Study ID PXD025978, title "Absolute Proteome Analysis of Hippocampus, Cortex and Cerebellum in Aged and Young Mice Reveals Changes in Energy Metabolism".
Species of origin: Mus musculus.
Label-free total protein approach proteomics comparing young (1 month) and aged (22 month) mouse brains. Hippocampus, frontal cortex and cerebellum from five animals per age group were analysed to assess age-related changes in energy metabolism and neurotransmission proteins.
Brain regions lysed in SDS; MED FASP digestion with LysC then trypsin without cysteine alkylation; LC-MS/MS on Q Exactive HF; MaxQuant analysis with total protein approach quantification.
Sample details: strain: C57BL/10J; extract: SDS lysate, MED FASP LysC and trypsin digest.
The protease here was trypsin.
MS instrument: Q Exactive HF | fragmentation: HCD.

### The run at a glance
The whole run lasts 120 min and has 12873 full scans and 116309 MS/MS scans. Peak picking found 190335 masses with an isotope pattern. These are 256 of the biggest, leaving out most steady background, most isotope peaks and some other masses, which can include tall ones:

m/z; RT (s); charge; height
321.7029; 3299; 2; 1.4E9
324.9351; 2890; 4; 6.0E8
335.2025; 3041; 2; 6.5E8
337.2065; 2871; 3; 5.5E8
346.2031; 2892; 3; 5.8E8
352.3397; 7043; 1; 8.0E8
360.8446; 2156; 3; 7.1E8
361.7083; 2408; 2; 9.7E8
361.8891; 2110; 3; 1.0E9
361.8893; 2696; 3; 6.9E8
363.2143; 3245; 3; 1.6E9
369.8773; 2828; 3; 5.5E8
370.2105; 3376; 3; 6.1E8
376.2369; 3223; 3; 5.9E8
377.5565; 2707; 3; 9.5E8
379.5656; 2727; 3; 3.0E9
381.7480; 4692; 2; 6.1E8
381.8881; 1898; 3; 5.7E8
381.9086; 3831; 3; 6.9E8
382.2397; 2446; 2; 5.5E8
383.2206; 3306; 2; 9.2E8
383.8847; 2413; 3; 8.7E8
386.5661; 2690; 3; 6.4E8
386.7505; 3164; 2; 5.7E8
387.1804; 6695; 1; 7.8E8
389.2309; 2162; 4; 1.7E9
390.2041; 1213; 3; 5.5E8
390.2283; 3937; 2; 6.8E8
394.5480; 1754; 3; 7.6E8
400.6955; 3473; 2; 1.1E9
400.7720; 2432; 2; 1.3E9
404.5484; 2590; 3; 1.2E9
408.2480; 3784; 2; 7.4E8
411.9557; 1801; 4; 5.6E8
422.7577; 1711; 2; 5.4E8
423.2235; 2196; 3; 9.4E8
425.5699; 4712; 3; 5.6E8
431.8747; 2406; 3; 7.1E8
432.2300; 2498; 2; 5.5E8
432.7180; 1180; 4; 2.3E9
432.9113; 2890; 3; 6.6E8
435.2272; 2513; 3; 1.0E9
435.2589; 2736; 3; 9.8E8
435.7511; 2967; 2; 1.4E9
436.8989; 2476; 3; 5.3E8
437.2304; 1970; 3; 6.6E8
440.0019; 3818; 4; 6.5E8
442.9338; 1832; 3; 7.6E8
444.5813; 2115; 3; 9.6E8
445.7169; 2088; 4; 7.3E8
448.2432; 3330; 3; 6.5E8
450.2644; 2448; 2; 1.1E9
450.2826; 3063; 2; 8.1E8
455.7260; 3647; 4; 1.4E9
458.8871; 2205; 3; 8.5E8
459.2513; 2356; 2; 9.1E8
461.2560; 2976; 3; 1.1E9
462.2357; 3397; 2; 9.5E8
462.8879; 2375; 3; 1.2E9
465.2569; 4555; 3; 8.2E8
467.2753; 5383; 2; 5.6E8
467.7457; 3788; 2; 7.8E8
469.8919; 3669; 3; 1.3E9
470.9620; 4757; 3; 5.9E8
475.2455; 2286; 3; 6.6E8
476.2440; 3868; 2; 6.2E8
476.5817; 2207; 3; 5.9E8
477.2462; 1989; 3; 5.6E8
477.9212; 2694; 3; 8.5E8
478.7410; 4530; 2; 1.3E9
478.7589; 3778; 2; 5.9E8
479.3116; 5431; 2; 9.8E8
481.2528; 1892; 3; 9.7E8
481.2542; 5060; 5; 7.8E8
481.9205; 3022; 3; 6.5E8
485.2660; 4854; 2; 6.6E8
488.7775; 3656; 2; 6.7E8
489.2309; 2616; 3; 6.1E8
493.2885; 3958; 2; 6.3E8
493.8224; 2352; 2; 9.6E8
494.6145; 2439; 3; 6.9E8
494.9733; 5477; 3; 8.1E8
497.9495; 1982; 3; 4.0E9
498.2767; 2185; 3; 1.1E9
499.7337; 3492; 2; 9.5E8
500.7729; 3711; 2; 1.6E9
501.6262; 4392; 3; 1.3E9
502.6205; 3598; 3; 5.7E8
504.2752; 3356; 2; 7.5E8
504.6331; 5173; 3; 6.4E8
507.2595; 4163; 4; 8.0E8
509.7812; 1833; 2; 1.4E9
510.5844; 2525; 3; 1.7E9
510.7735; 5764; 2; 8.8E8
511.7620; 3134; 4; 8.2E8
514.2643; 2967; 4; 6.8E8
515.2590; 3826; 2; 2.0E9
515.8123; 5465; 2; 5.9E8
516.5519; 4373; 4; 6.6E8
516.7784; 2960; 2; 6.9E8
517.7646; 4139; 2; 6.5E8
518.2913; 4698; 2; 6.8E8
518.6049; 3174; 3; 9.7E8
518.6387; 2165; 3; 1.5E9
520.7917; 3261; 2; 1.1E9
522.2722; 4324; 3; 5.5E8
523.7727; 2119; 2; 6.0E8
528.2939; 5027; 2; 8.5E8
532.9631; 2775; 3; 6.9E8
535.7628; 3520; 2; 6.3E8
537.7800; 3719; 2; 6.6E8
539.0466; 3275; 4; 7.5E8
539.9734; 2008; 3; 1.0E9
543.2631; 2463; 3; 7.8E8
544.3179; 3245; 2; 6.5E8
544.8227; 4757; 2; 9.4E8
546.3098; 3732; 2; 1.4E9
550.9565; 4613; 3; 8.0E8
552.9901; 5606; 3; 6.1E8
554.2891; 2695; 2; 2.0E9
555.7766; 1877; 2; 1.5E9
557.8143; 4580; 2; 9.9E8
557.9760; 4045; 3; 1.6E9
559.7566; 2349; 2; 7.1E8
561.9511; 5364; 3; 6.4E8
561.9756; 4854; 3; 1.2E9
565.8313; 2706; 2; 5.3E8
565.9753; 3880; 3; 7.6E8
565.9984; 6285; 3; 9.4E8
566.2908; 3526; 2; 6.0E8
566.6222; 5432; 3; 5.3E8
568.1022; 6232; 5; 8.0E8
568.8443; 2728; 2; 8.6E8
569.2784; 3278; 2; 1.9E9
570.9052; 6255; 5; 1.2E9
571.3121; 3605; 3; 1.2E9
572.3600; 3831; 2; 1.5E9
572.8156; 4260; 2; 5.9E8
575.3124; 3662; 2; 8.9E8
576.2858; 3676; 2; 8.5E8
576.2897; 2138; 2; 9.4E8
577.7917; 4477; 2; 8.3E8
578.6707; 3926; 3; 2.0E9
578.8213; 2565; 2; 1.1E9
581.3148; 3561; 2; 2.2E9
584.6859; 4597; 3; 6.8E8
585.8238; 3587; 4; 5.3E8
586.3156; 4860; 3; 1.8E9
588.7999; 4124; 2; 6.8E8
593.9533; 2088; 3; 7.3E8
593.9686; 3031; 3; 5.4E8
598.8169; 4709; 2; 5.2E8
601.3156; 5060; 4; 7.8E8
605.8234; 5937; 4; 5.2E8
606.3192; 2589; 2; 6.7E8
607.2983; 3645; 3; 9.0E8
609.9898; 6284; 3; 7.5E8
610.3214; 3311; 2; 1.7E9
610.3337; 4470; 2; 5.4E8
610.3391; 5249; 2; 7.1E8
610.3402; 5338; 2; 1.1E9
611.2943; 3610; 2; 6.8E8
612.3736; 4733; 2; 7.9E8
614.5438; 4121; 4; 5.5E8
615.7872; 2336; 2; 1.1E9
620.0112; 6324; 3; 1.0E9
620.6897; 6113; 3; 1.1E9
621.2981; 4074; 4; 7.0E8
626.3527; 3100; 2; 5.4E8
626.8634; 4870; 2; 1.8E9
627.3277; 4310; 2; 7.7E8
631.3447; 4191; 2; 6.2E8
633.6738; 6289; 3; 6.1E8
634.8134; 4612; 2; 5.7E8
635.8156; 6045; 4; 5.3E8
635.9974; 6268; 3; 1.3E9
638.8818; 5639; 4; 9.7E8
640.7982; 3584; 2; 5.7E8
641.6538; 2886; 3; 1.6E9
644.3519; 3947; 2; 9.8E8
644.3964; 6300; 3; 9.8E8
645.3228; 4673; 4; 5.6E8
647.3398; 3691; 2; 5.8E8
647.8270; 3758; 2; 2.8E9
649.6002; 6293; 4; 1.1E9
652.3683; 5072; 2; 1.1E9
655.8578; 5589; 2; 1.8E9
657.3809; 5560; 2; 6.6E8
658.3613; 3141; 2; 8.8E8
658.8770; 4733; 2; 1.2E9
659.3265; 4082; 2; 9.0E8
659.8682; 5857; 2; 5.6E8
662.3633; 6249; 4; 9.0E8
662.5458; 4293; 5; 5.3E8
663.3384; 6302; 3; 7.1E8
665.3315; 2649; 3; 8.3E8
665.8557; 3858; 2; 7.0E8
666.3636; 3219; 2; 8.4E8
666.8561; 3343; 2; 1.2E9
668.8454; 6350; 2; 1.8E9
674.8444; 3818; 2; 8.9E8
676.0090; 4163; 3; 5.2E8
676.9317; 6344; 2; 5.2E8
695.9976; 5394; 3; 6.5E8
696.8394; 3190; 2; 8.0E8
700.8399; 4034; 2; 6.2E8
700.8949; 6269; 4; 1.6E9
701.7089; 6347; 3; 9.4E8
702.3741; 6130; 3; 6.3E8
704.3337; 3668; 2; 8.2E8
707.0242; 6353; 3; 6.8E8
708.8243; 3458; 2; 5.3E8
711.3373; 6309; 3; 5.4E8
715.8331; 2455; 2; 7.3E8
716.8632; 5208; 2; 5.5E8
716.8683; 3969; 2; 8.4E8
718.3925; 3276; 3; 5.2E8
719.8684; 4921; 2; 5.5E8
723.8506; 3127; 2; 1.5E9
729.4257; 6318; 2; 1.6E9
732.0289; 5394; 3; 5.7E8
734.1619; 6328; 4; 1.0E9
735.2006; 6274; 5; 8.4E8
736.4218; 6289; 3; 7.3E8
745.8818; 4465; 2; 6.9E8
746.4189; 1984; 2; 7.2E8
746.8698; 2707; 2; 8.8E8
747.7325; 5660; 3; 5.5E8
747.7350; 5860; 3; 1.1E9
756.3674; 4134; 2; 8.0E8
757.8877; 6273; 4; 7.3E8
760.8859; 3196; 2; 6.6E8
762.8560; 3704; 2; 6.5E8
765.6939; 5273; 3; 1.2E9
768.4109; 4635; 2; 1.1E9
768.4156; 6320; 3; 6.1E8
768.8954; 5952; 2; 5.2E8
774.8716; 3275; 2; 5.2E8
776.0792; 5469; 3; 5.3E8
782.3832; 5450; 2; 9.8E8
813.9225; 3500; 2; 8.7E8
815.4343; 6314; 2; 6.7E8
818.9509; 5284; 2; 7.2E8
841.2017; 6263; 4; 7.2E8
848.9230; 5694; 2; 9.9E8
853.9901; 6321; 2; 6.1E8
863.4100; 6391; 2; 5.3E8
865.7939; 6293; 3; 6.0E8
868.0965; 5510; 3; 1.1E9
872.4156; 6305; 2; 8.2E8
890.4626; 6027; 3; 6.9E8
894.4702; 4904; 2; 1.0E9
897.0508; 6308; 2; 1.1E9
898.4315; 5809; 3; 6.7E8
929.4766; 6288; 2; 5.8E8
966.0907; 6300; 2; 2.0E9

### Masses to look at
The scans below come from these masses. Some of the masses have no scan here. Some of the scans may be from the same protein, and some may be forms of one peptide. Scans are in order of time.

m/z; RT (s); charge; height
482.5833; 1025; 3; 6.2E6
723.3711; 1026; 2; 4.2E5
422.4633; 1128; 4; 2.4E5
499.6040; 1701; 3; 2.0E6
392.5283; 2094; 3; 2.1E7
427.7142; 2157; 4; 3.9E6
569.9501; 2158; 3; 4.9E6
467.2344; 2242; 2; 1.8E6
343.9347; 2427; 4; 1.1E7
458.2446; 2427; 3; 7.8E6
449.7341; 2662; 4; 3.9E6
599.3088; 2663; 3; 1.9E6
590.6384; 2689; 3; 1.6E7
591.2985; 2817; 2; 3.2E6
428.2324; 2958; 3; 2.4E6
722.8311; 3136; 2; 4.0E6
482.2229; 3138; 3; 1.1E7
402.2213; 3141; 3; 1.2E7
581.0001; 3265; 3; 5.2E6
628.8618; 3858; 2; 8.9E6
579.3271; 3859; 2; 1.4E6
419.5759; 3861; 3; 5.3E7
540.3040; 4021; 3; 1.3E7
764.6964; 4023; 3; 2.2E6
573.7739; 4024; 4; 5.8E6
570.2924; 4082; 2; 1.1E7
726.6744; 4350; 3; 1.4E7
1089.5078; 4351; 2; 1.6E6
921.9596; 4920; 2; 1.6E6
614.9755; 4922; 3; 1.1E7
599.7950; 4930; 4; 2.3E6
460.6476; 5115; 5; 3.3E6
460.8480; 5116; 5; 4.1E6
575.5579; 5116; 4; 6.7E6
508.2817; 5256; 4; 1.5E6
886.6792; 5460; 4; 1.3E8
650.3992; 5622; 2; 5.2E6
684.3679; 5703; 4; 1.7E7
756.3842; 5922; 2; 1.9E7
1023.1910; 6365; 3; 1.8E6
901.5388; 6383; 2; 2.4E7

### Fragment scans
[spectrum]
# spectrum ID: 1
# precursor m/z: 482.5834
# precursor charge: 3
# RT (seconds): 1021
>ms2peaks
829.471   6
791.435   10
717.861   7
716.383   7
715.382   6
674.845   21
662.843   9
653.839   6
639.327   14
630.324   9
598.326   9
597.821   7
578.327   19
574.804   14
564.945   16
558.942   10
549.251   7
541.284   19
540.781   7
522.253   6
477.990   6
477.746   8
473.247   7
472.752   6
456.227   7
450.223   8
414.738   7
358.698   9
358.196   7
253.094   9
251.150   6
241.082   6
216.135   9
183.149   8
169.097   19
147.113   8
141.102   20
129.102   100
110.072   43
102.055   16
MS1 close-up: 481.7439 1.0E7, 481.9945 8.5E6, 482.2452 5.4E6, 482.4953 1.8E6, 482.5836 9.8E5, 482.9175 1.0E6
Interpreted peaks:
- y1 +K, 147.113
- y8, 791.435
- y13 2+, 574.804
- y14 2+ +E, 639.327
- y15 2+ +A, 674.845
- b2 +PA, 169.097
- y1-H2O, 129.102
- y14-H2O 2+, 630.324
- a2, 141.102
- E immonium, 102.055
Best match: PAEGGGSVTSRAATGK, 0.90

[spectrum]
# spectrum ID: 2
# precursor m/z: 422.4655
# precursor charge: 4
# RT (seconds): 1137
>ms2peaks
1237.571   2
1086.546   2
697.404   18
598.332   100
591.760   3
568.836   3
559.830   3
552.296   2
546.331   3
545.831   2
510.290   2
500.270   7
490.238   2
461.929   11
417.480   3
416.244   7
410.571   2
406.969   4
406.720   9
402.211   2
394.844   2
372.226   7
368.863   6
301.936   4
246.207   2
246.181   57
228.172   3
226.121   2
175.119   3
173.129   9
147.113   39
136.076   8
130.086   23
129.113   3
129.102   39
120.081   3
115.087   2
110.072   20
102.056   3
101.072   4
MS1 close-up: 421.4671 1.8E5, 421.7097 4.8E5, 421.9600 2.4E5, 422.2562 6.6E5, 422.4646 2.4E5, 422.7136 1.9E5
Interpreted peaks: nothing assigned
Best match: none found

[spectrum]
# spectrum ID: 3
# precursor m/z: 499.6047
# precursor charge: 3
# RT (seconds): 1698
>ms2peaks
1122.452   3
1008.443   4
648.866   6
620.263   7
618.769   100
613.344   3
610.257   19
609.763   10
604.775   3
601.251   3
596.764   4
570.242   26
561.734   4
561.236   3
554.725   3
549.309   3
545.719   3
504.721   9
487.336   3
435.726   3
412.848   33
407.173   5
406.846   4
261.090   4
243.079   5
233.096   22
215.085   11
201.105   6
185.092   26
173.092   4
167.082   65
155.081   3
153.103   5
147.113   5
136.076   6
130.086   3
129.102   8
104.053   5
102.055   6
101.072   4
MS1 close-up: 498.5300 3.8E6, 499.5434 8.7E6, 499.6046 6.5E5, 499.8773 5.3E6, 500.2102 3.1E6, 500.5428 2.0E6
Interpreted peaks:
- y1 +K, 147.113
- y4 +ALR, 487.336
- y8 2+, 549.309
- y9 2+ +Q, 613.344
- y10 2+ +A, 648.866
- y1-H2O, 129.102
- y1-NH3, 130.086
- a1, 102.055
- a2, 173.092
- Q immonium, 101.072
- Y immonium, 136.076
Best match: EAAQRYQYALRK, 0.90

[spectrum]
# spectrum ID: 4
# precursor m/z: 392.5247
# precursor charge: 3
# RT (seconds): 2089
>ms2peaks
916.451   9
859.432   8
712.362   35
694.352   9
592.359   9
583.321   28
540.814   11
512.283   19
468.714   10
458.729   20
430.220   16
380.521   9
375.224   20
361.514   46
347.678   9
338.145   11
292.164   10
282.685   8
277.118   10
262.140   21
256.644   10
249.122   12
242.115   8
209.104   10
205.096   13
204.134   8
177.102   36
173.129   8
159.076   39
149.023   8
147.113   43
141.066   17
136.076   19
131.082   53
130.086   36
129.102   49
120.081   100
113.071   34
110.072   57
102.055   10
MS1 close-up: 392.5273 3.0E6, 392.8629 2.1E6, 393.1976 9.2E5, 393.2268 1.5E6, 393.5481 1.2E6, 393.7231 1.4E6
Interpreted peaks:
- y1 +K, 147.113
- y2 +D, 262.140
- y3 +I, 375.224
- y4 +H, 512.283
- y4 2+, 256.644
- y5 +A, 583.321
- y5 2+, 292.164
- y6 +E, 712.362
- y7 +F, 859.432
- y7 2+, 430.220
- y8 +G, 916.451
- y8 2+, 458.729
- b2 +GT, 159.076
- y1-H2O, 129.102
- y1-NH3, 130.086
- y6-H2O, 694.352
- y6-H2O 2+, 347.678
- b2-H2O, 141.066
- b3-H2O, 242.115
- a2, 131.082
- internal GF-CO, 177.102
- internal GF, 205.096
- internal AH, 209.104
- internal FE-CO, 249.122
- internal FE, 277.118
- internal EAH, 338.145
- E immonium, 102.055
- H immonium, 110.072
- F immonium, 120.081
Best match: GTTGFEAHIDK, 0.90

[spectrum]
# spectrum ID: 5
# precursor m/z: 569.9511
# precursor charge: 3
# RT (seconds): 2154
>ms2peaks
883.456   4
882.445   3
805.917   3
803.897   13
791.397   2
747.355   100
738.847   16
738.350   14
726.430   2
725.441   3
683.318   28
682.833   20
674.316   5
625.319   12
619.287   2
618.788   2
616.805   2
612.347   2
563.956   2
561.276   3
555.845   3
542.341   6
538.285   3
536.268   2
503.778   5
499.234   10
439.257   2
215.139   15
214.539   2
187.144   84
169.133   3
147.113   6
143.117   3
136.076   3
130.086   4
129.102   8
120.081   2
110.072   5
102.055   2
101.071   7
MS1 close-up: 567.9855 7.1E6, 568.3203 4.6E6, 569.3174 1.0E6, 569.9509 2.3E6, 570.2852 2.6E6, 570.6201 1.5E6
Interpreted peaks:
- y1 +K, 147.113
- y7 2+, 439.257
- y8 2+ +E, 503.778
- y10 2+ +NE, 625.319
- y11 2+ +D, 682.833
- y12 2+ +E, 747.355
- y13 2+ +L, 803.897
- y13 3+, 536.268
- b2 +TL, 215.139
- y1-H2O, 129.102
- y1-NH3, 130.086
- y10-NH3 2+, 616.805
- y11-NH3 2+, 674.316
- y12-H2O 2+, 738.350
- y12-NH3 2+, 738.847
- a2, 187.144
- E immonium, 102.055
Best match: TLEDNEERMSRLSK, 0.99

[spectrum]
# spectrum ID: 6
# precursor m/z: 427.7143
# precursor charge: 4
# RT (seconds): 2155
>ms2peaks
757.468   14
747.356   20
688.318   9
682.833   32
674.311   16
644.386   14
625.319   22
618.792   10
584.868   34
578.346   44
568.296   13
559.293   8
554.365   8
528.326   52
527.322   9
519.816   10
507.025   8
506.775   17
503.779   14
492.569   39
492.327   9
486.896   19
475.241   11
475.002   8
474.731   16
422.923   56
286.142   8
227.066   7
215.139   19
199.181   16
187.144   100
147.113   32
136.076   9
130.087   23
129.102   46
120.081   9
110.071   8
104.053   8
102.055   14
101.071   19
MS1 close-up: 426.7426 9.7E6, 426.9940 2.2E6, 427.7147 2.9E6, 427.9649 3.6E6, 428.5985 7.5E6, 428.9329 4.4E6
The same neutral mass as scan 5, in a different charge state and at about the same time. Shared peaks include scan 5's b2, y1, y8 2+, y10 2+, y11 2+ and y12 2+.
Interpreted peaks:
- y1 +K, 147.113
- y8 2+, 503.779
- y9 2+ +E, 568.296
- y10 2+ +N, 625.319
- y11 2+ +D, 682.833
- y12 2+ +E, 747.356
- b2 +TL, 215.139
- y1-H2O, 129.102
- y1-NH3, 130.087
- y9-H2O 2+, 559.293
- a2, 187.144
- E immonium, 102.055
- M immonium, 104.053
Best match: TLEDNEERMSRLSK, 0.90

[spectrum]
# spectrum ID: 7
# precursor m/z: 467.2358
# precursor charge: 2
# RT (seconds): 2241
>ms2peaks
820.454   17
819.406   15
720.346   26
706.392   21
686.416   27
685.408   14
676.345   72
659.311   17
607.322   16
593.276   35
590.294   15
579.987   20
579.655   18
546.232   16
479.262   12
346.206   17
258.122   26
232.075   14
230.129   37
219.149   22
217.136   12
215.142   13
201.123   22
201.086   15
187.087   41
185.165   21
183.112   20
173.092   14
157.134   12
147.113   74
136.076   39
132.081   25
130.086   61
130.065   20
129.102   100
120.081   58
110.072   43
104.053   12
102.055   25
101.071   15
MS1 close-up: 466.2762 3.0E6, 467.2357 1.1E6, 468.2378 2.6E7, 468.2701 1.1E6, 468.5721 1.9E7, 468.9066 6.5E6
Interpreted peaks:
- y1 +K, 147.113
- y3 +AQ, 346.206
- y6 +CQV, 676.345
- b2 +AW, 258.122
- y1-H2O, 129.102
- y1-NH3, 130.086
- y6-NH3, 659.311
- a2, 230.129
- Q immonium, 101.071
Best match: AWCQVAQK, 0.85; else none of these, 0.15

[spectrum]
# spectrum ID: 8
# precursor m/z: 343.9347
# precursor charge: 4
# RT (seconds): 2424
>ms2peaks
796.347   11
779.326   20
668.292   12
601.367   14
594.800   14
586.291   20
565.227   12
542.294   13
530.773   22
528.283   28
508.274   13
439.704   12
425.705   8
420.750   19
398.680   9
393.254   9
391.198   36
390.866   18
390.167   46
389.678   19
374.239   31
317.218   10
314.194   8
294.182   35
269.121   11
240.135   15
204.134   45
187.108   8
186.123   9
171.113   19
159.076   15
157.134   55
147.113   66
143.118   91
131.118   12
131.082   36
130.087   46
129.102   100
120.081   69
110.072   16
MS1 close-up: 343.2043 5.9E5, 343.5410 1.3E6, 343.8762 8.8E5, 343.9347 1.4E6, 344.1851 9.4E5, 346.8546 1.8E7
Interpreted peaks:
- y1 +K, 147.113
- y2 +F, 294.182
- y3 +V, 393.254
- y4 +D, 508.274
- y9 2+, 530.773
- y10 2+ +Q, 594.800
- y1-H2O, 129.102
- y1-NH3, 130.087
- y10-NH3 2+, 586.291
- a2, 157.134
- H immonium, 110.072
- F immonium, 120.081
Best match: ALQCGRHVDVFK, 0.99

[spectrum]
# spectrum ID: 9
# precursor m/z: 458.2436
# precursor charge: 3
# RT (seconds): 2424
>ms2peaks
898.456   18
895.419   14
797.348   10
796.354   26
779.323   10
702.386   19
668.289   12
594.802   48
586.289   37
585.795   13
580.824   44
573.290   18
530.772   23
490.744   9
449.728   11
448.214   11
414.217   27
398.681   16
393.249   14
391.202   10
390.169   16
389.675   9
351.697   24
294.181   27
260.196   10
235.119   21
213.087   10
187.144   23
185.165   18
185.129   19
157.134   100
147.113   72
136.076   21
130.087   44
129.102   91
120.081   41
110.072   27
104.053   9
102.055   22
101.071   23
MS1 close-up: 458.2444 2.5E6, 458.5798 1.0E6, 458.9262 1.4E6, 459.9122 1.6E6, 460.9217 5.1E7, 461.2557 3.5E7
Same neutral mass as scan 8, at another charge and at about the same time. Shared peaks include scan 8's y1, y2, y3, y9 2+ and y10 2+.
Interpreted peaks:
- y1 +K, 147.113
- y2 +F, 294.181
- y3 +V, 393.249
- y9 2+, 530.772
- y10 2+ +Q, 594.802
- b2 +AL, 185.129
- b9 2+, 490.744
- y1-H2O, 129.102
- y1-NH3, 130.087
- y10-H2O 2+, 585.795
- y10-NH3 2+, 586.289
- a2, 157.134
- Q immonium, 101.071
- H immonium, 110.072
- F immonium, 120.081
Best match: ALQCGRHVDVFK, 0.90

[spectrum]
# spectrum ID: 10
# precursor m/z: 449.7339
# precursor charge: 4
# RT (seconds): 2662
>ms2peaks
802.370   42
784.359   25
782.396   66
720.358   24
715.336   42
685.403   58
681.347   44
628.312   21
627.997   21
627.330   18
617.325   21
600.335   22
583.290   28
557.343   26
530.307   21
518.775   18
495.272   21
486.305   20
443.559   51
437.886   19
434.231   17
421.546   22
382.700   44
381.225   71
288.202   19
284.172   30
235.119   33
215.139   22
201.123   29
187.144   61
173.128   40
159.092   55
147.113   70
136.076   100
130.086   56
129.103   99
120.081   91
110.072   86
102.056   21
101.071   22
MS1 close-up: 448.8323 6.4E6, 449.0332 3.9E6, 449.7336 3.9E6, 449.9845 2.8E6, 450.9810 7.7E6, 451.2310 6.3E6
Interpreted peaks:
- y1 +K, 147.113
- y2 +H, 284.172
- y3 +P, 381.225
- y4 +N, 495.272
- y5 +W, 681.347
- y6 +T, 782.396
- y12 2+, 720.358
- b2 +LS, 201.123
- y1-H2O, 129.103
- y1-NH3, 130.086
- y6-H2O 2+, 382.700
- a2, 173.128
- E immonium, 102.056
- H immonium, 110.072
- W immonium, 159.092
Best match: LSGVERAN[Deamidated]SVTWNPHK, 0.85; else none of these, 0.15

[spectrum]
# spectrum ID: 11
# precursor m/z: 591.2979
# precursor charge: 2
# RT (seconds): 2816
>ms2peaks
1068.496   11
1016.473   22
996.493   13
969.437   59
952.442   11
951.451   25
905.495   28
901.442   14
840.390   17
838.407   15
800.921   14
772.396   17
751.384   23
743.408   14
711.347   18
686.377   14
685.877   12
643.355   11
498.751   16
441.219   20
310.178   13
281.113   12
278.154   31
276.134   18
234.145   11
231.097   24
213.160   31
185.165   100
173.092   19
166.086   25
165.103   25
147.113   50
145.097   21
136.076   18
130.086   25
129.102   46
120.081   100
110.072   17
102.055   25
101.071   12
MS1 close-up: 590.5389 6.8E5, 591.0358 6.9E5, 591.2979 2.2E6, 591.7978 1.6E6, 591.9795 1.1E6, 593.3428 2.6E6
Interpreted peaks:
- y1 +K, 147.113
- y2 +Y, 310.178
- y3 +M, 441.219
- y6 +GNV, 711.347
- y7 +E, 840.390
- y8 +E, 969.437
- y9 +V, 1068.496
- b2 +LV, 213.160
- y1-H2O, 129.102
- y1-NH3, 130.086
- a2, 185.165
- E immonium, 102.055
- Y immonium, 136.076
Best match: LVEEGNVMYK, 0.99

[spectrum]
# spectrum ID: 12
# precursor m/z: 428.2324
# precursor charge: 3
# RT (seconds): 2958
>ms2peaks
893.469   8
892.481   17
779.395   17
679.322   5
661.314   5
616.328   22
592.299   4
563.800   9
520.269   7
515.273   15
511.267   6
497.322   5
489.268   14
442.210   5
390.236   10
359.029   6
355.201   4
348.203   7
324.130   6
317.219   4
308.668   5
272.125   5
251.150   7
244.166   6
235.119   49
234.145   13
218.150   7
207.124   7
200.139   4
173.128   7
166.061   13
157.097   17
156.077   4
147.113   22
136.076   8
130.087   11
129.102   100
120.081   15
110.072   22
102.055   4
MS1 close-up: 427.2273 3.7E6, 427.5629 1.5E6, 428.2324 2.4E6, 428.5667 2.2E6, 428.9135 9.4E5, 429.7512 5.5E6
Interpreted peaks:
- y1 +K, 147.113
- y2 +S, 234.145
- y4 +GV, 390.236
- y6 +PE, 616.328
- y6 2+, 308.668
- y7 +Y, 779.395
- y8 +L, 892.481
- y9 2+ +H, 515.273
- y10 2+ +P, 563.800
- b2 +GV, 157.097
- y1-NH3, 130.087
- a2, 129.102
- internal PH-CO, 207.124
- internal PH, 235.119
- internal HL, 251.150
- internal PHL, 348.203
- internal PHLY, 511.267
- E immonium, 102.055
- H immonium, 110.072
- Y immonium, 136.076
Best match: GVPHLYPEGVSK, 0.99

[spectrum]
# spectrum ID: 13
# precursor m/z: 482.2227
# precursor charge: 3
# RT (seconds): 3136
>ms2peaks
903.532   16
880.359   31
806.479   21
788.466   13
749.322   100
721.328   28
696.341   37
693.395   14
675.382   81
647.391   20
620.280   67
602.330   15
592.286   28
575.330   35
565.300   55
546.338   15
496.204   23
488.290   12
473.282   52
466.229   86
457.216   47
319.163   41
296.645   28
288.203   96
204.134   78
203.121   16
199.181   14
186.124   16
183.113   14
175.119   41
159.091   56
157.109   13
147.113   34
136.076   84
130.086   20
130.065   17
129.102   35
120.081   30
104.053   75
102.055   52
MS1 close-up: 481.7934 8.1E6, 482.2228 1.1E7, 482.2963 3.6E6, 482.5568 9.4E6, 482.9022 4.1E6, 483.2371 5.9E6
Interpreted peaks:
- y1 +K, 147.113
- y2 +G, 204.134
- y3 +D, 319.163
- y4 +F, 466.229
- y5 +V, 565.300
- y6 +M, 696.341
- b4, 457.216
- b5 +Y, 620.280
- b6 +E, 749.322
- b7 +M, 880.359
- y1-H2O, 129.102
- y1-NH3, 130.086
- y2-H2O, 186.124
- a5, 592.286
- a6, 721.328
- E immonium, 102.055
- M immonium, 104.053
- F immonium, 120.081
- Y immonium, 136.076
Best match: NREGYEMVFDGK, 0.99

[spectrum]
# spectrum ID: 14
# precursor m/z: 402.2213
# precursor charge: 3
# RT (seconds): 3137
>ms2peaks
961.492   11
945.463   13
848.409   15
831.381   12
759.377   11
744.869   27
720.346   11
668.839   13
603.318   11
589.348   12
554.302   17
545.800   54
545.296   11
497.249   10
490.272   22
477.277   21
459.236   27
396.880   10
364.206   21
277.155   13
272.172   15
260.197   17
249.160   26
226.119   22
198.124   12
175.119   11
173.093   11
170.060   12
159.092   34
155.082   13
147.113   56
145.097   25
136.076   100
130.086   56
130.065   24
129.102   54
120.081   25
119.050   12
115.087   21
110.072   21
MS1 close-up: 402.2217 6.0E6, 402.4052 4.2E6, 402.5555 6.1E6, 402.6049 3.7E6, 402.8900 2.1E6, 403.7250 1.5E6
Interpreted peaks:
- y1 +K, 147.113
- y2 +L, 260.197
- y7 2+, 490.272
- y8 2+ +Q, 554.302
- b2 +PQ, 226.119
- b6, 759.377
- b7 +W, 945.463
- y1-H2O, 129.102
- y1-NH3, 130.086
- y8-H2O 2+, 545.296
- a2, 198.124
- Y immonium, 136.076
- W immonium, 159.092
Best match: PQVDRYWLK, 0.99

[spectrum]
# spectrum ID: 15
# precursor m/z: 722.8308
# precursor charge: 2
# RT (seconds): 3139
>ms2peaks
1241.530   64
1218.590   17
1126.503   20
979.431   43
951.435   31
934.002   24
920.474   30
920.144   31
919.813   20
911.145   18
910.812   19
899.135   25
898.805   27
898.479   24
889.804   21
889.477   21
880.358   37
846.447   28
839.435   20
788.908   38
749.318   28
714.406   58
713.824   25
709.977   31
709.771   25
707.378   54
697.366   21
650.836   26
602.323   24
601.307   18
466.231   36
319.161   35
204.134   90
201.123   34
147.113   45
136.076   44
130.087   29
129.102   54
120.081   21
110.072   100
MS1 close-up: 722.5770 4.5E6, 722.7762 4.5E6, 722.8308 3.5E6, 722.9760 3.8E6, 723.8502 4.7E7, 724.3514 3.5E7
The same neutral mass as scan 13, at another charge and at about the same time. The peaks in common include scan 13's b6, b7, y1, y2, y3 and y4.
Interpreted peaks:
- y1 +K, 147.113
- y2 +G, 204.134
- y3 +D, 319.161
- y4 +F, 466.231
- b6, 749.318
- b7 +M, 880.358
- b8 +V, 979.431
- b9 +F, 1126.503
- b10 +D, 1241.530
- y1-H2O, 129.102
- y1-NH3, 130.087
- a8, 951.435
- precursor-H2O 2+, 713.824
- F immonium, 120.081
- Y immonium, 136.076
Best match: NREGYEMVFDGK, 0.99

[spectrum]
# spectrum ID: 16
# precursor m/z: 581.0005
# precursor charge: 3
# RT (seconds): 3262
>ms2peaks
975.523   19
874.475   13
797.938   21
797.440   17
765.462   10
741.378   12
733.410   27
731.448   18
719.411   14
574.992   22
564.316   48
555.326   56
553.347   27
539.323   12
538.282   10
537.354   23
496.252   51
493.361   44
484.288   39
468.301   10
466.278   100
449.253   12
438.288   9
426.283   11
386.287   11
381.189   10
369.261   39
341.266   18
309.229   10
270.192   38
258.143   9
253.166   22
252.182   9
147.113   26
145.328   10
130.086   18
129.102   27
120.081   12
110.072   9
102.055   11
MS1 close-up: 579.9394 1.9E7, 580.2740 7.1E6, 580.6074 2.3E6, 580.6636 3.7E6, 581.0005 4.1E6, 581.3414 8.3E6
Interpreted peaks:
- y1 +K, 147.113
- y7, 874.475
- y8 +T, 975.523
- b4, 426.283
- b5 +E, 555.326
- b7 +PL, 765.462
- b13 2+, 733.410
- b14 2+ +Q, 797.440
- y1-H2O, 129.102
- y1-NH3, 130.086
- y2-NH3, 258.143
- precursor-NH3 3+, 574.992
- E immonium, 102.055
- b14 2+ iso1, 797.938
Best match: RGVLEPLTSLRNEQK at M+1, 0.90

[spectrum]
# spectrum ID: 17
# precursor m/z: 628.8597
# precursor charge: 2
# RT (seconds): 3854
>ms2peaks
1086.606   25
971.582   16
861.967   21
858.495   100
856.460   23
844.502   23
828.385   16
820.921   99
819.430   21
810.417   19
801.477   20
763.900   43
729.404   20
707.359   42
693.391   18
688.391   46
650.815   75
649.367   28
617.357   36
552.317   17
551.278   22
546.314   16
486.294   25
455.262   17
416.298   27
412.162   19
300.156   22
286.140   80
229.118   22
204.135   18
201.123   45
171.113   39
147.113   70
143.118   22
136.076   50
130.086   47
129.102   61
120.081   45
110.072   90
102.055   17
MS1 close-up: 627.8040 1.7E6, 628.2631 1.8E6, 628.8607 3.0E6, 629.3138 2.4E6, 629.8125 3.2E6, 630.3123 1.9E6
Interpreted peaks:
- y1 +K, 147.113
- y4 +WGR, 546.314
- y5 +A, 617.357
- y6 +A, 688.391
- y7 +L, 801.477
- y8 +G, 858.495
- y9 +I, 971.582
- y9 2+, 486.294
- y10 +D, 1086.606
- b2 +VA, 171.113
- b3 +D, 286.140
- y1-H2O, 129.102
- y1-NH3, 130.086
- b8-H2O, 693.391
- a2, 143.118
- internal ADI, 300.156
Best match: VADIGLAAWGRK, 0.99

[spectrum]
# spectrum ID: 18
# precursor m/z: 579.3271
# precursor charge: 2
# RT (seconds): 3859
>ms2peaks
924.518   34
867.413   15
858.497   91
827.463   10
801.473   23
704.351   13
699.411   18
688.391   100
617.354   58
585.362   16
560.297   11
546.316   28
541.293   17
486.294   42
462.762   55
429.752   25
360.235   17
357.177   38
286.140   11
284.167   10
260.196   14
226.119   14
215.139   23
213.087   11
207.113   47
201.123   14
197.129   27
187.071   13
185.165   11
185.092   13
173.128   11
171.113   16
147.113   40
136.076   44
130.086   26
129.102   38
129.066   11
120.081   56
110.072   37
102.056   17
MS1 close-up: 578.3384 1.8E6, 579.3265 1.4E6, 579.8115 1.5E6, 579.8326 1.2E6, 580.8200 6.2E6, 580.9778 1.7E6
Compared with scan 17, this peptide measures about 99.07 Da lighter. Recurring here: that scan's y1, y4, y5, y6, y7, y8 and y9 2+. Moved by the same mass: that scan's b3 to 187.071 (b2 here).
Interpreted peaks:
- y1 +K, 147.113
- y3 +GR, 360.235
- y4 +W, 546.316
- y5 +A, 617.354
- y6 +A, 688.391
- y7 +L, 801.473
- y8 +G, 858.497
- y8 2+, 429.752
- y9 2+ +I, 486.294
- b2 +AD, 187.071
- b4 +IG, 357.177
- b6 +LA, 541.293
- y1-H2O, 129.102
- y1-NH3, 130.086
- internal IG, 171.113
- internal DIG, 286.140
Best match: ADIGLAAWGRK, 0.99

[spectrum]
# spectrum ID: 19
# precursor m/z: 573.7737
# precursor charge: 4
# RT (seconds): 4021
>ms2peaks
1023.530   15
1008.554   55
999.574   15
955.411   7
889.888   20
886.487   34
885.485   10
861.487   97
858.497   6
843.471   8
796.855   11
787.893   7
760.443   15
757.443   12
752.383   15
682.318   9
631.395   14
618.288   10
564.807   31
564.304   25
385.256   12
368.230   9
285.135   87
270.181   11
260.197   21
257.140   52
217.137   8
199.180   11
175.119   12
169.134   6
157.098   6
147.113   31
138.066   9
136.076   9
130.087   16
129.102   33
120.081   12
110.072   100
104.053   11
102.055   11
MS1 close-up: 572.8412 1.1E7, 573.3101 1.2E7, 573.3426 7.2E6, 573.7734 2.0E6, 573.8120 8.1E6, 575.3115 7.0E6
Interpreted peaks:
- y1 +K, 147.113
- y8, 1023.530
- y13 2+, 796.855
- y15 2+ +GE, 889.888
- y16 2+ +M, 955.411
- b2 +GV, 157.098
- b3 +I, 270.181
- y1-NH3, 130.087
- a2, 129.102
- E immonium, 102.055
- M immonium, 104.053
- H immonium, 110.072
- Y immonium, 136.076
Best match: GVIIMGEDDDSHPSEMRLYK, 0.90
Probable co-eluting peptide: HFTEFVPLR, 2+, precursor 573.31. Ions: y1 175.119, b2 285.135, y3 385.256, y5 631.395, y7 861.487, y8 1008.554

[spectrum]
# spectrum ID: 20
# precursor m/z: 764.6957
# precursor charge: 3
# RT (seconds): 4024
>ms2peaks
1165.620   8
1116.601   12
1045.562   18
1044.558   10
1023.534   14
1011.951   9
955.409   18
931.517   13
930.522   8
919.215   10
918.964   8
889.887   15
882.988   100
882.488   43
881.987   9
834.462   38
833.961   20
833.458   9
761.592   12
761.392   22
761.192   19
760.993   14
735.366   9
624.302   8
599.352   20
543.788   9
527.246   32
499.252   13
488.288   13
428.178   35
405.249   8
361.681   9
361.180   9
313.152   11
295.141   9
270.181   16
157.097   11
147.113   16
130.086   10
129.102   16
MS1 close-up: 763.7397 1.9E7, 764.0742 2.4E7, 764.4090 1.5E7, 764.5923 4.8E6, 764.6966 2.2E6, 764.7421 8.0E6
The same neutral mass as scan 19, at another charge and at about the same time. The peaks in common include scan 19's b2, b3, y1, y8, y15 2+ and y16 2+.
Interpreted peaks:
- y1 +K, 147.113
- y8, 1023.534
- y15 2+, 889.887
- y16 2+ +M, 955.409
- y17 2+ +I, 1011.951
- b2 +GV, 157.097
- b3 +I, 270.181
- y1-NH3, 130.086
- y3-H2O, 405.249
- a2, 129.102
Best match: GVIIMGEDDDSHPSEMRLYK, 0.90

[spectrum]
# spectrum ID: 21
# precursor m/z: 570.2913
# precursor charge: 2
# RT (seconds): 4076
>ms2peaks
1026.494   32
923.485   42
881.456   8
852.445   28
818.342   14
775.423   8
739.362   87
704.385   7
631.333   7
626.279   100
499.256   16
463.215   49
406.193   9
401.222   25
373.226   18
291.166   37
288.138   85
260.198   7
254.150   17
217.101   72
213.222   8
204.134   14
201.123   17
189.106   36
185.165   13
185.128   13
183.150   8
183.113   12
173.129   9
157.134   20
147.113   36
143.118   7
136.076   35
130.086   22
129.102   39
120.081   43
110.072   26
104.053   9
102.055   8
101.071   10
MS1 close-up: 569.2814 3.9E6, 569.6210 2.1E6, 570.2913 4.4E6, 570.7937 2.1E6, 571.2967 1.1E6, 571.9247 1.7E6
Interpreted peaks:
- y1 +K, 147.113
- y2 +G, 204.134
- y3 +S, 291.166
- y4 +D, 406.193
- y5 +G, 463.215
- y6 +Y, 626.279
- y7 +L, 739.362
- y8 +L, 852.445
- y9 +A, 923.485
- y10 +C, 1026.494
- b2 +LC, 217.101
- b3 +A, 288.138
- b4 +L, 401.222
- y1-H2O, 129.102
- y1-NH3, 130.086
- a2, 189.106
- a4, 373.226
- internal AL-CO, 157.134
- internal AL, 185.128
- Y immonium, 136.076
Best match: LCALLYGDSGK, 0.99

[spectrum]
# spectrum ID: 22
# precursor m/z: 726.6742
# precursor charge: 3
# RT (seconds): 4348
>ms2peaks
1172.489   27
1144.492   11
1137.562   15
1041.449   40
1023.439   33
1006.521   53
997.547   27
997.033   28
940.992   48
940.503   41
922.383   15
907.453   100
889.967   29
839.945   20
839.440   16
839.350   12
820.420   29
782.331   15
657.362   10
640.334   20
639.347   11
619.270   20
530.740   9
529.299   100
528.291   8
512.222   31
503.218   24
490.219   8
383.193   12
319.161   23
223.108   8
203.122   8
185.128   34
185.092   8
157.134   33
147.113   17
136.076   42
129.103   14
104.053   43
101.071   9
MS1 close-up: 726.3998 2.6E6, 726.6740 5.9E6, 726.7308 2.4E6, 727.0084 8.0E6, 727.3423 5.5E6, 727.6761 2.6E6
Interpreted peaks:
- y1 +K, 147.113
- y3 +GD, 319.161
- y5 +PL, 529.299
- y6 +Q, 657.362
- y7 +Y, 820.420
- y8 +S, 907.453
- y9 +V, 1006.521
- y10 +M, 1137.562
- b5, 619.270
- b6 +Y, 782.331
- b7 +G, 839.350
- b9 +TT, 1041.449
- b10 +M, 1172.489
- y1-H2O, 129.103
- y6-H2O, 639.347
- y6-NH3, 640.334
- b8-H2O, 922.383
- b9-H2O, 1023.439
- b9-H2O 2+, 512.222
- a10, 1144.492
- internal PLGD, 383.193
- Q immonium, 101.071
- M immonium, 104.053
- Y immonium, 136.076
Best match: ARMMEYGTTMVSYQPLGDK, 0.99

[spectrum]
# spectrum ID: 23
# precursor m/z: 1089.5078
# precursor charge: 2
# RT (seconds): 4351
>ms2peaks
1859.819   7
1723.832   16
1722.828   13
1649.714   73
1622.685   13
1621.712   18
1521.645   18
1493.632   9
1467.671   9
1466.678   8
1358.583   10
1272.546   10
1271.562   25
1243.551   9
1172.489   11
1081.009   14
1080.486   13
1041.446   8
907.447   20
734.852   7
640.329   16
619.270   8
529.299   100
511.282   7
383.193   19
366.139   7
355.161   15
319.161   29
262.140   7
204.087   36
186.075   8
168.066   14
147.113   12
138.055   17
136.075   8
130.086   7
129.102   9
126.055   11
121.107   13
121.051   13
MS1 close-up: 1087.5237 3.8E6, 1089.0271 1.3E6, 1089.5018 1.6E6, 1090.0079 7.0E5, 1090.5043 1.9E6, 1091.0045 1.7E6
The same neutral mass as scan 22, in a different charge state and at about the same time. Recurring here: scan 22's b5, b9, b10, y1, y3, y5 and y8.
Interpreted peaks:
- y1 +K, 147.113
- y2 +D, 262.140
- y3 +G, 319.161
- y5 +PL, 529.299
- y8 +SYQ, 907.447
- b5, 619.270
- b9, 1041.446
- b10 +M, 1172.489
- b11 +V, 1271.562
- b12 +S, 1358.583
- b13 +Y, 1521.645
- b14 +Q, 1649.714
- y1-H2O, 129.102
- y1-NH3, 130.086
- y5-H2O, 511.282
- y6-NH3, 640.329
- a14, 1621.712
- internal PLGD, 383.193
- Y immonium, 136.075
Best match: ARMMEYGTTMVSYQPLGDK, 0.99

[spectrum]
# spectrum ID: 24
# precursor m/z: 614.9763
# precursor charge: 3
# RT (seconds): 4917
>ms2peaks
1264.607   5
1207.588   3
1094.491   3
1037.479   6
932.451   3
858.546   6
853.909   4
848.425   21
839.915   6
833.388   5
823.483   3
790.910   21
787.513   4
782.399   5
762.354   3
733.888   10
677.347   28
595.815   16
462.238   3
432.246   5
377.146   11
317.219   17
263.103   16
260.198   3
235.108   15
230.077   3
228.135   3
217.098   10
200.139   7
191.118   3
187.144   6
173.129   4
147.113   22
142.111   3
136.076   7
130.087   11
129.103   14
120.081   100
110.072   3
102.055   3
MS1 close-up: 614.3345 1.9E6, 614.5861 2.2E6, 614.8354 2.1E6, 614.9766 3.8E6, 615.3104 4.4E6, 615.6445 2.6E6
Interpreted peaks:
- y1 +K, 147.113
- y2 +I, 260.198
- y3 +G, 317.219
- y4 +D, 432.246
- y11 2+, 595.815
- y12 2+ +Y, 677.347
- y13 2+ +L, 733.888
- y14 2+ +N, 790.910
- y15 2+ +D, 848.425
- b2 +FD, 263.103
- b3 +N, 377.146
- y1-H2O, 129.103
- y1-NH3, 130.087
- y14-NH3 2+, 782.399
- a2, 235.108
- internal NL-CO, 200.139
- internal NL, 228.135
- internal DN, 230.077
- E immonium, 102.055
- F immonium, 120.081
- Y immonium, 136.076
Best match: FDNLYGCRESLIDGIK, 0.99

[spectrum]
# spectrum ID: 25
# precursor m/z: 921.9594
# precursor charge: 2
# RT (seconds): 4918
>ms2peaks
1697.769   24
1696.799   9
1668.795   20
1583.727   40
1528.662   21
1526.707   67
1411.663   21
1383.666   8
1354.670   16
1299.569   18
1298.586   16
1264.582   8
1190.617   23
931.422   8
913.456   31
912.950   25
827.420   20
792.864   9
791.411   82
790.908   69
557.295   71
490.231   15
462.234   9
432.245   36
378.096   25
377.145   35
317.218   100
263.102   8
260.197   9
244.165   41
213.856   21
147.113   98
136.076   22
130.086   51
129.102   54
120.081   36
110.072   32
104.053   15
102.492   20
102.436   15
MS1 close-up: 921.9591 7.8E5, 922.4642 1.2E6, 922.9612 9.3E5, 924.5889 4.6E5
Same neutral mass as scan 24, at another charge and at about the same time. The peaks in common include that scan's b2, b3, y1, y2, y3, y4 and y14 2+.
Interpreted peaks:
- y1 +K, 147.113
- y2 +I, 260.197
- y3 +G, 317.218
- y4 +D, 432.245
- y11, 1190.617
- y14 2+ +NLY, 790.908
- b2 +FD, 263.102
- b3 +N, 377.145
- b4 +L, 490.231
- b11, 1298.586
- b12 +I, 1411.663
- b13 +D, 1526.707
- b14 +G, 1583.727
- b15 +I, 1696.799
- y1-H2O, 129.102
- y1-NH3, 130.086
- a4, 462.234
- a12, 1383.666
- a15, 1668.795
- precursor-H2O 2+, 912.950
- precursor-NH3 2+, 913.456
- F immonium, 120.081
- Y immonium, 136.076
- y14 2+ iso1, 791.411
Best match: FDNLYGCRESLIDGIK, 0.99

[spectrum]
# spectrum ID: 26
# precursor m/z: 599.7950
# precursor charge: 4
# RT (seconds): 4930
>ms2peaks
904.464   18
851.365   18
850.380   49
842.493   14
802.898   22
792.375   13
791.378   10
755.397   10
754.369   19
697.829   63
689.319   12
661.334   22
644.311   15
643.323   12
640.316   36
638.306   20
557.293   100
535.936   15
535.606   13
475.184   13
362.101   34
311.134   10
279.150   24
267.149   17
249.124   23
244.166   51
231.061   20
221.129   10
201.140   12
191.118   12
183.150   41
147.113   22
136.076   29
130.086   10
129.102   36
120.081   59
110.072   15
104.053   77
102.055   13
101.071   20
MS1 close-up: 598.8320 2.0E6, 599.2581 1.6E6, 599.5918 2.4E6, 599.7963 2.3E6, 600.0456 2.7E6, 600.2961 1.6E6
Interpreted peaks:
- y4, 638.306
- y6 +PD, 850.380
- y10 2+, 640.316
- y11 2+ +N[Deamidated], 697.829
- y12 2+ +I, 754.369
- y13 2+ +P, 802.898
- y13 3+, 535.606
- b6, 661.334
- b7 +M, 792.375
- y11-NH3 2+, 689.319
- b3-NH3, 311.134
- b6-H2O, 643.323
- b6-NH3, 644.311
- a1, 101.071
- M immonium, 104.053
- H immonium, 110.072
- F immonium, 120.081
- Y immonium, 136.076
- y13 3+ iso1, 535.936
Best match: QAQYLGMPIN[Deamidated]GPFKPDHYRY, 0.90

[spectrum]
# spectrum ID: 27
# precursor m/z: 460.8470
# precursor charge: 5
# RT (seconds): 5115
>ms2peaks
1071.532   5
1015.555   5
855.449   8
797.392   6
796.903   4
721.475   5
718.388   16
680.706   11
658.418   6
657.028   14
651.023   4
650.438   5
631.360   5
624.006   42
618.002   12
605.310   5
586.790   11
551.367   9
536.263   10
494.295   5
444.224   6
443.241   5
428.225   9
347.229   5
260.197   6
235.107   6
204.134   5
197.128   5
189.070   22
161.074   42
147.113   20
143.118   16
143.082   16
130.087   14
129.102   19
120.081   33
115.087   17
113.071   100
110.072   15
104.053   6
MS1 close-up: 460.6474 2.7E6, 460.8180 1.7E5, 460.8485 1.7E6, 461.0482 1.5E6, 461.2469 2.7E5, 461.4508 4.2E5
Interpreted peaks:
- y1 +K, 147.113
- y2 +L, 260.197
- y3 +S, 347.229
- y4 +F, 494.295
- y5 +H, 631.360
- y6 +S, 718.388
- y7 +H, 855.449
- y7 2+, 428.225
- y9 +SE, 1071.532
- y9 2+, 536.263
- y10 2+ +T, 586.790
- y16 3+, 624.006
- y17 3+ +V, 657.028
- y18 3+ +A, 680.706
- b2 +GM, 189.070
- y1-H2O, 129.102
- y1-NH3, 130.087
- a2, 161.074
- internal AA-CO, 115.087
- internal AA, 143.082
- internal VP, 197.128
- internal FS, 235.107
- internal PRLIA, 551.367
- M immonium, 104.053
- H immonium, 110.072
- F immonium, 120.081
Best match: GMAAVPRLIAFTSEHSHFSLK at M+1, 0.99

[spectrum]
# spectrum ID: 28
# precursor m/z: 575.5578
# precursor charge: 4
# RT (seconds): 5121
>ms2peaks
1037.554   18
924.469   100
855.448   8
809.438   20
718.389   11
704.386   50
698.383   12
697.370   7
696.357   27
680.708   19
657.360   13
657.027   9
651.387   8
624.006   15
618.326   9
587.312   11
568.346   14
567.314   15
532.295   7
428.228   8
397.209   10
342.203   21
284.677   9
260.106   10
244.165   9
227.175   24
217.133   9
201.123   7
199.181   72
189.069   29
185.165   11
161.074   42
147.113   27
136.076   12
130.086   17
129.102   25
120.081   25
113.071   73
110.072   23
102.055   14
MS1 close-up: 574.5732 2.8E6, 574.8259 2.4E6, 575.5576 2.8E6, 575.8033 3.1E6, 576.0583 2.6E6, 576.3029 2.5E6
Interpreted peaks:
- y1 +K, 147.113
- y6, 718.389
- y7 +H, 855.448
- y7 2+, 428.228
- y16 3+, 624.006
- y17 3+ +V, 657.027
- y18 3+ +A, 680.708
- y19 3+ +A, 704.386
- b2 +GM, 189.069
- b3 +A, 260.106
- y1-H2O, 129.102
- y1-NH3, 130.086
- a2, 161.074
- E immonium, 102.055
- H immonium, 110.072
- F immonium, 120.081
- y17 3+ iso1, 657.360
Best match: GMAAVPRLIAFTSEHSHFSLK, 0.90
Probable co-eluting peptide: LLDIEGLYSK, 2+, precursor 575.83. Ions: b2 227.175, b3 342.203, y3 397.209, y5 567.314, y6 696.357, y7 809.438, y8 924.469, y9 1037.554

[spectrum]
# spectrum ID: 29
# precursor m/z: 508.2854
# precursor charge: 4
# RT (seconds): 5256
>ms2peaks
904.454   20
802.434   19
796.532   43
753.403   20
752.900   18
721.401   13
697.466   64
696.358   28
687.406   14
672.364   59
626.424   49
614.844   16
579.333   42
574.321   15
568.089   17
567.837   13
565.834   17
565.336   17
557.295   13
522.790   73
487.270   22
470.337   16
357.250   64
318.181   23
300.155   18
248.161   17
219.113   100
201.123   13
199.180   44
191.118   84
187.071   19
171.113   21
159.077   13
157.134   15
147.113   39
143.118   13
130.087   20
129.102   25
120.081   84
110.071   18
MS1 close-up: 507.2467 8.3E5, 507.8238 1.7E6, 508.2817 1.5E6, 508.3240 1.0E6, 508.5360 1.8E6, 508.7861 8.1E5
Interpreted peaks:
- y1 +K, 147.113
- y5, 574.321
- y6 +L, 687.406
- y7 +D, 802.434
- b8 2+, 487.270
- b9 2+ +A, 522.790
- b10 2+ +L, 579.333
- b11 2+ +A, 614.844
- b12 2+ +D, 672.364
- y1-H2O, 129.102
- y1-NH3, 130.087
- y5-NH3, 557.295
- internal LAD, 300.155
- F immonium, 120.081
Best match: RNSRQFLAALADLQEAVK, 0.90
Probable co-eluting peptide: AFVAGVLPLK, 2+, precursor 507.82. Ions: b2 219.113, b3 318.181, y3 357.250, y4 470.337, y6 626.424, y7 697.466, y8 796.532

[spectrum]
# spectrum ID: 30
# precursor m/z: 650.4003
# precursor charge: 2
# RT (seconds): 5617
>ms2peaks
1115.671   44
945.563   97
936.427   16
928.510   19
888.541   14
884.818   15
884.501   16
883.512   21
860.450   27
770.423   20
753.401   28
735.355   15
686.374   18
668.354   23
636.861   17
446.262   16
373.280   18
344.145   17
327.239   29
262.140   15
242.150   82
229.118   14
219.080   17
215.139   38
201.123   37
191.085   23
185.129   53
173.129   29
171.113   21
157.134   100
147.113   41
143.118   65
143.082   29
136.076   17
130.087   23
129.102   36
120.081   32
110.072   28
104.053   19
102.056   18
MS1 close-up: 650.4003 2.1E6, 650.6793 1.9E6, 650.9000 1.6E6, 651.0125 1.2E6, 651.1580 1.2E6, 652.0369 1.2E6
Interpreted peaks:
- y1 +K, 147.113
- y3 +LI, 373.280
- y8, 888.541
- y9 +G, 945.563
- y11 +GI, 1115.671
- b2 +AL, 185.129
- b3 +G, 242.150
- y1-H2O, 129.102
- y1-NH3, 130.087
- a2, 157.134
Best match: ALGIGTDSVILIK, 0.99

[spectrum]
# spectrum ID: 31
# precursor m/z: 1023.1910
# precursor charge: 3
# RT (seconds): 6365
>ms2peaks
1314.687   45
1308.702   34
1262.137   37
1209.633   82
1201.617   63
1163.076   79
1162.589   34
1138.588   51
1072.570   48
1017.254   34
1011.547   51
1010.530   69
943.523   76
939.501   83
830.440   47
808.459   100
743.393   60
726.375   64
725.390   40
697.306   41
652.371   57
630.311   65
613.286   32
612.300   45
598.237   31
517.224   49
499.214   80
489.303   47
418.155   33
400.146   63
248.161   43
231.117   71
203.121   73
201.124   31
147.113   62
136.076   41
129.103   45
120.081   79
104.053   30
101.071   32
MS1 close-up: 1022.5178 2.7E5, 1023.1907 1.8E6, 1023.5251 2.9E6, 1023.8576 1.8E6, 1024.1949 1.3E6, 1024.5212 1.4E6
Interpreted peaks:
- y7, 830.440
- y8 +I, 943.523
- y9 +E, 1072.570
- y10 +E, 1201.617
- y11 +I, 1314.687
- b2 +MV, 231.117
- b22 2+, 1262.137
- a2, 203.121
- Q immonium, 101.071
- M immonium, 104.053
- F immonium, 120.081
Best match: MVISNPAATHQDIDFLIEEIERLGQDL, 0.90

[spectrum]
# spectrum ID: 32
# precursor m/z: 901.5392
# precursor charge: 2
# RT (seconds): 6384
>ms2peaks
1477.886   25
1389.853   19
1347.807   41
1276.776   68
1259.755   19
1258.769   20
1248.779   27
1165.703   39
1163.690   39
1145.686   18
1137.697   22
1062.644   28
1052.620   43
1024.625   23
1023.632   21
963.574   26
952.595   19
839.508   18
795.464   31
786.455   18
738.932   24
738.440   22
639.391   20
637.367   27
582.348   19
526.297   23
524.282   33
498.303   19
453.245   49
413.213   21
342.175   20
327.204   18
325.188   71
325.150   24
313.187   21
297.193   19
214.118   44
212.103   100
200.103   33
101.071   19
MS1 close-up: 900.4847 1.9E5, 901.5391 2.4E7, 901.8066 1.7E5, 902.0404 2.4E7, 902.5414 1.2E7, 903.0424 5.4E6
Interpreted peaks: nothing assigned
Best match: no peptide assigned

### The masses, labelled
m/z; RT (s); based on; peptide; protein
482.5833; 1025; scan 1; PAEGGGSVTSRAATGK; Gad2
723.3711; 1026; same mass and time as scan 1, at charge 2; PAEGGGSVTSRAATGK; Gad2
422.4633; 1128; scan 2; no label; -
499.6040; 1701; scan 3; EAAQRYQYALRK; Tanc1
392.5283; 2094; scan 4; GTTGFEAHIDK; Gad2
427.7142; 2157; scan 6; TLEDNEERMSRLSK; Gad2
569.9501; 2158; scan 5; TLEDNEERMSRLSK; Gad2
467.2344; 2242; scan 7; AWCQVAQK; Gad2
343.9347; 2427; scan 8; ALQCGRHVDVFK; Gad2
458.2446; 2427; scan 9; ALQCGRHVDVFK; Gad2
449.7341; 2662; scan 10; LSGVERAN[Deamidated]SVTWNPHK; Gad2
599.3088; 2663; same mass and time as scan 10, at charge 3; LSGVERAN[Deamidated]SVTWNPHK; Gad2
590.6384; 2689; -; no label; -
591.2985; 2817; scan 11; LVEEGNVMYK; Tanc1
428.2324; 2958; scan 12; GVPHLYPEGVSK; Tanc1
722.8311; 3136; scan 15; NREGYEMVFDGK; Gad2
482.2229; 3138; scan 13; NREGYEMVFDGK; Gad2
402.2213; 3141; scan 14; PQVDRYWLK; Ahcy
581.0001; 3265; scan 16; RGVLEPLTSLRNEQK at M+1; Tanc1
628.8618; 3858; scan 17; VADIGLAAWGRK; Ahcy
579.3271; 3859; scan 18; ADIGLAAWGRK; Ahcy
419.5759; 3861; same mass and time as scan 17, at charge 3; VADIGLAAWGRK; Ahcy
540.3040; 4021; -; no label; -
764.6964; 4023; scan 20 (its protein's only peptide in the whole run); GVIIMGEDDDSHPSEMRLYK; Pithd1 (rests on one peptide)
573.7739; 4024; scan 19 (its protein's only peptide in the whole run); GVIIMGEDDDSHPSEMRLYK; Pithd1 (rests on one peptide)
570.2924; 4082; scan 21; LCALLYGDSGK; Gad2
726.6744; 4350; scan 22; ARMMEYGTTMVSYQPLGDK; Gad2
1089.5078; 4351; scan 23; ARMMEYGTTMVSYQPLGDK; Gad2
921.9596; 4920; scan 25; FDNLYGCRESLIDGIK; Ahcy
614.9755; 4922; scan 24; FDNLYGCRESLIDGIK; Ahcy
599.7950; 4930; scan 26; QAQYLGMPIN[Deamidated]GPFKPDHYRY; Ahcy
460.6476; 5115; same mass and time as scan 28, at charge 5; GMAAVPRLIAFTSEHSHFSLK; Gad2
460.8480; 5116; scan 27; GMAAVPRLIAFTSEHSHFSLK at M+1; Gad2
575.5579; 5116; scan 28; GMAAVPRLIAFTSEHSHFSLK; Gad2
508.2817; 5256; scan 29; RNSRQFLAALADLQEAVK; Tanc1
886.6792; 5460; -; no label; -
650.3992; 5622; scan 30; ALGIGTDSVILIK; Gad2
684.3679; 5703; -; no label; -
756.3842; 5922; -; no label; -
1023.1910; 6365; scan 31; MVISNPAATHQDIDFLIEEIERLGQDL; Gad2
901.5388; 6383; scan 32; no label; -

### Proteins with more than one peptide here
- Scans 1, 4, 5, 6, 7, 8, 9, 10, 13, 15, 21, 22, 23, 27, 28, 30 and 31: 12 peptides of Glutamate decarboxylase 2 (Gad2, P48320). These scans cover residues 28-35, 44-70, 266-286, 291-303, 381-396, 443-454, 463-473, 487-498, 515-528, 535-553 and 559-585 of its 585 residues.
- Scans 3, 11, 12, 16 and 29: 5 peptides of Protein TANC1 (Tanc1, Q0VGY8). These scans cover residues 564-578, 1289-1298, 1304-1315, 1378-1395 and 1817-1828 of its 1856 residues.
- Scans 14, 17, 18, 24, 25 and 26: 5 peptides of Adenosylhomocysteinase (Ahcy, P50247). These scans cover residues 9-20, 189-204, 323-331 and 413-432 of its 432 residues.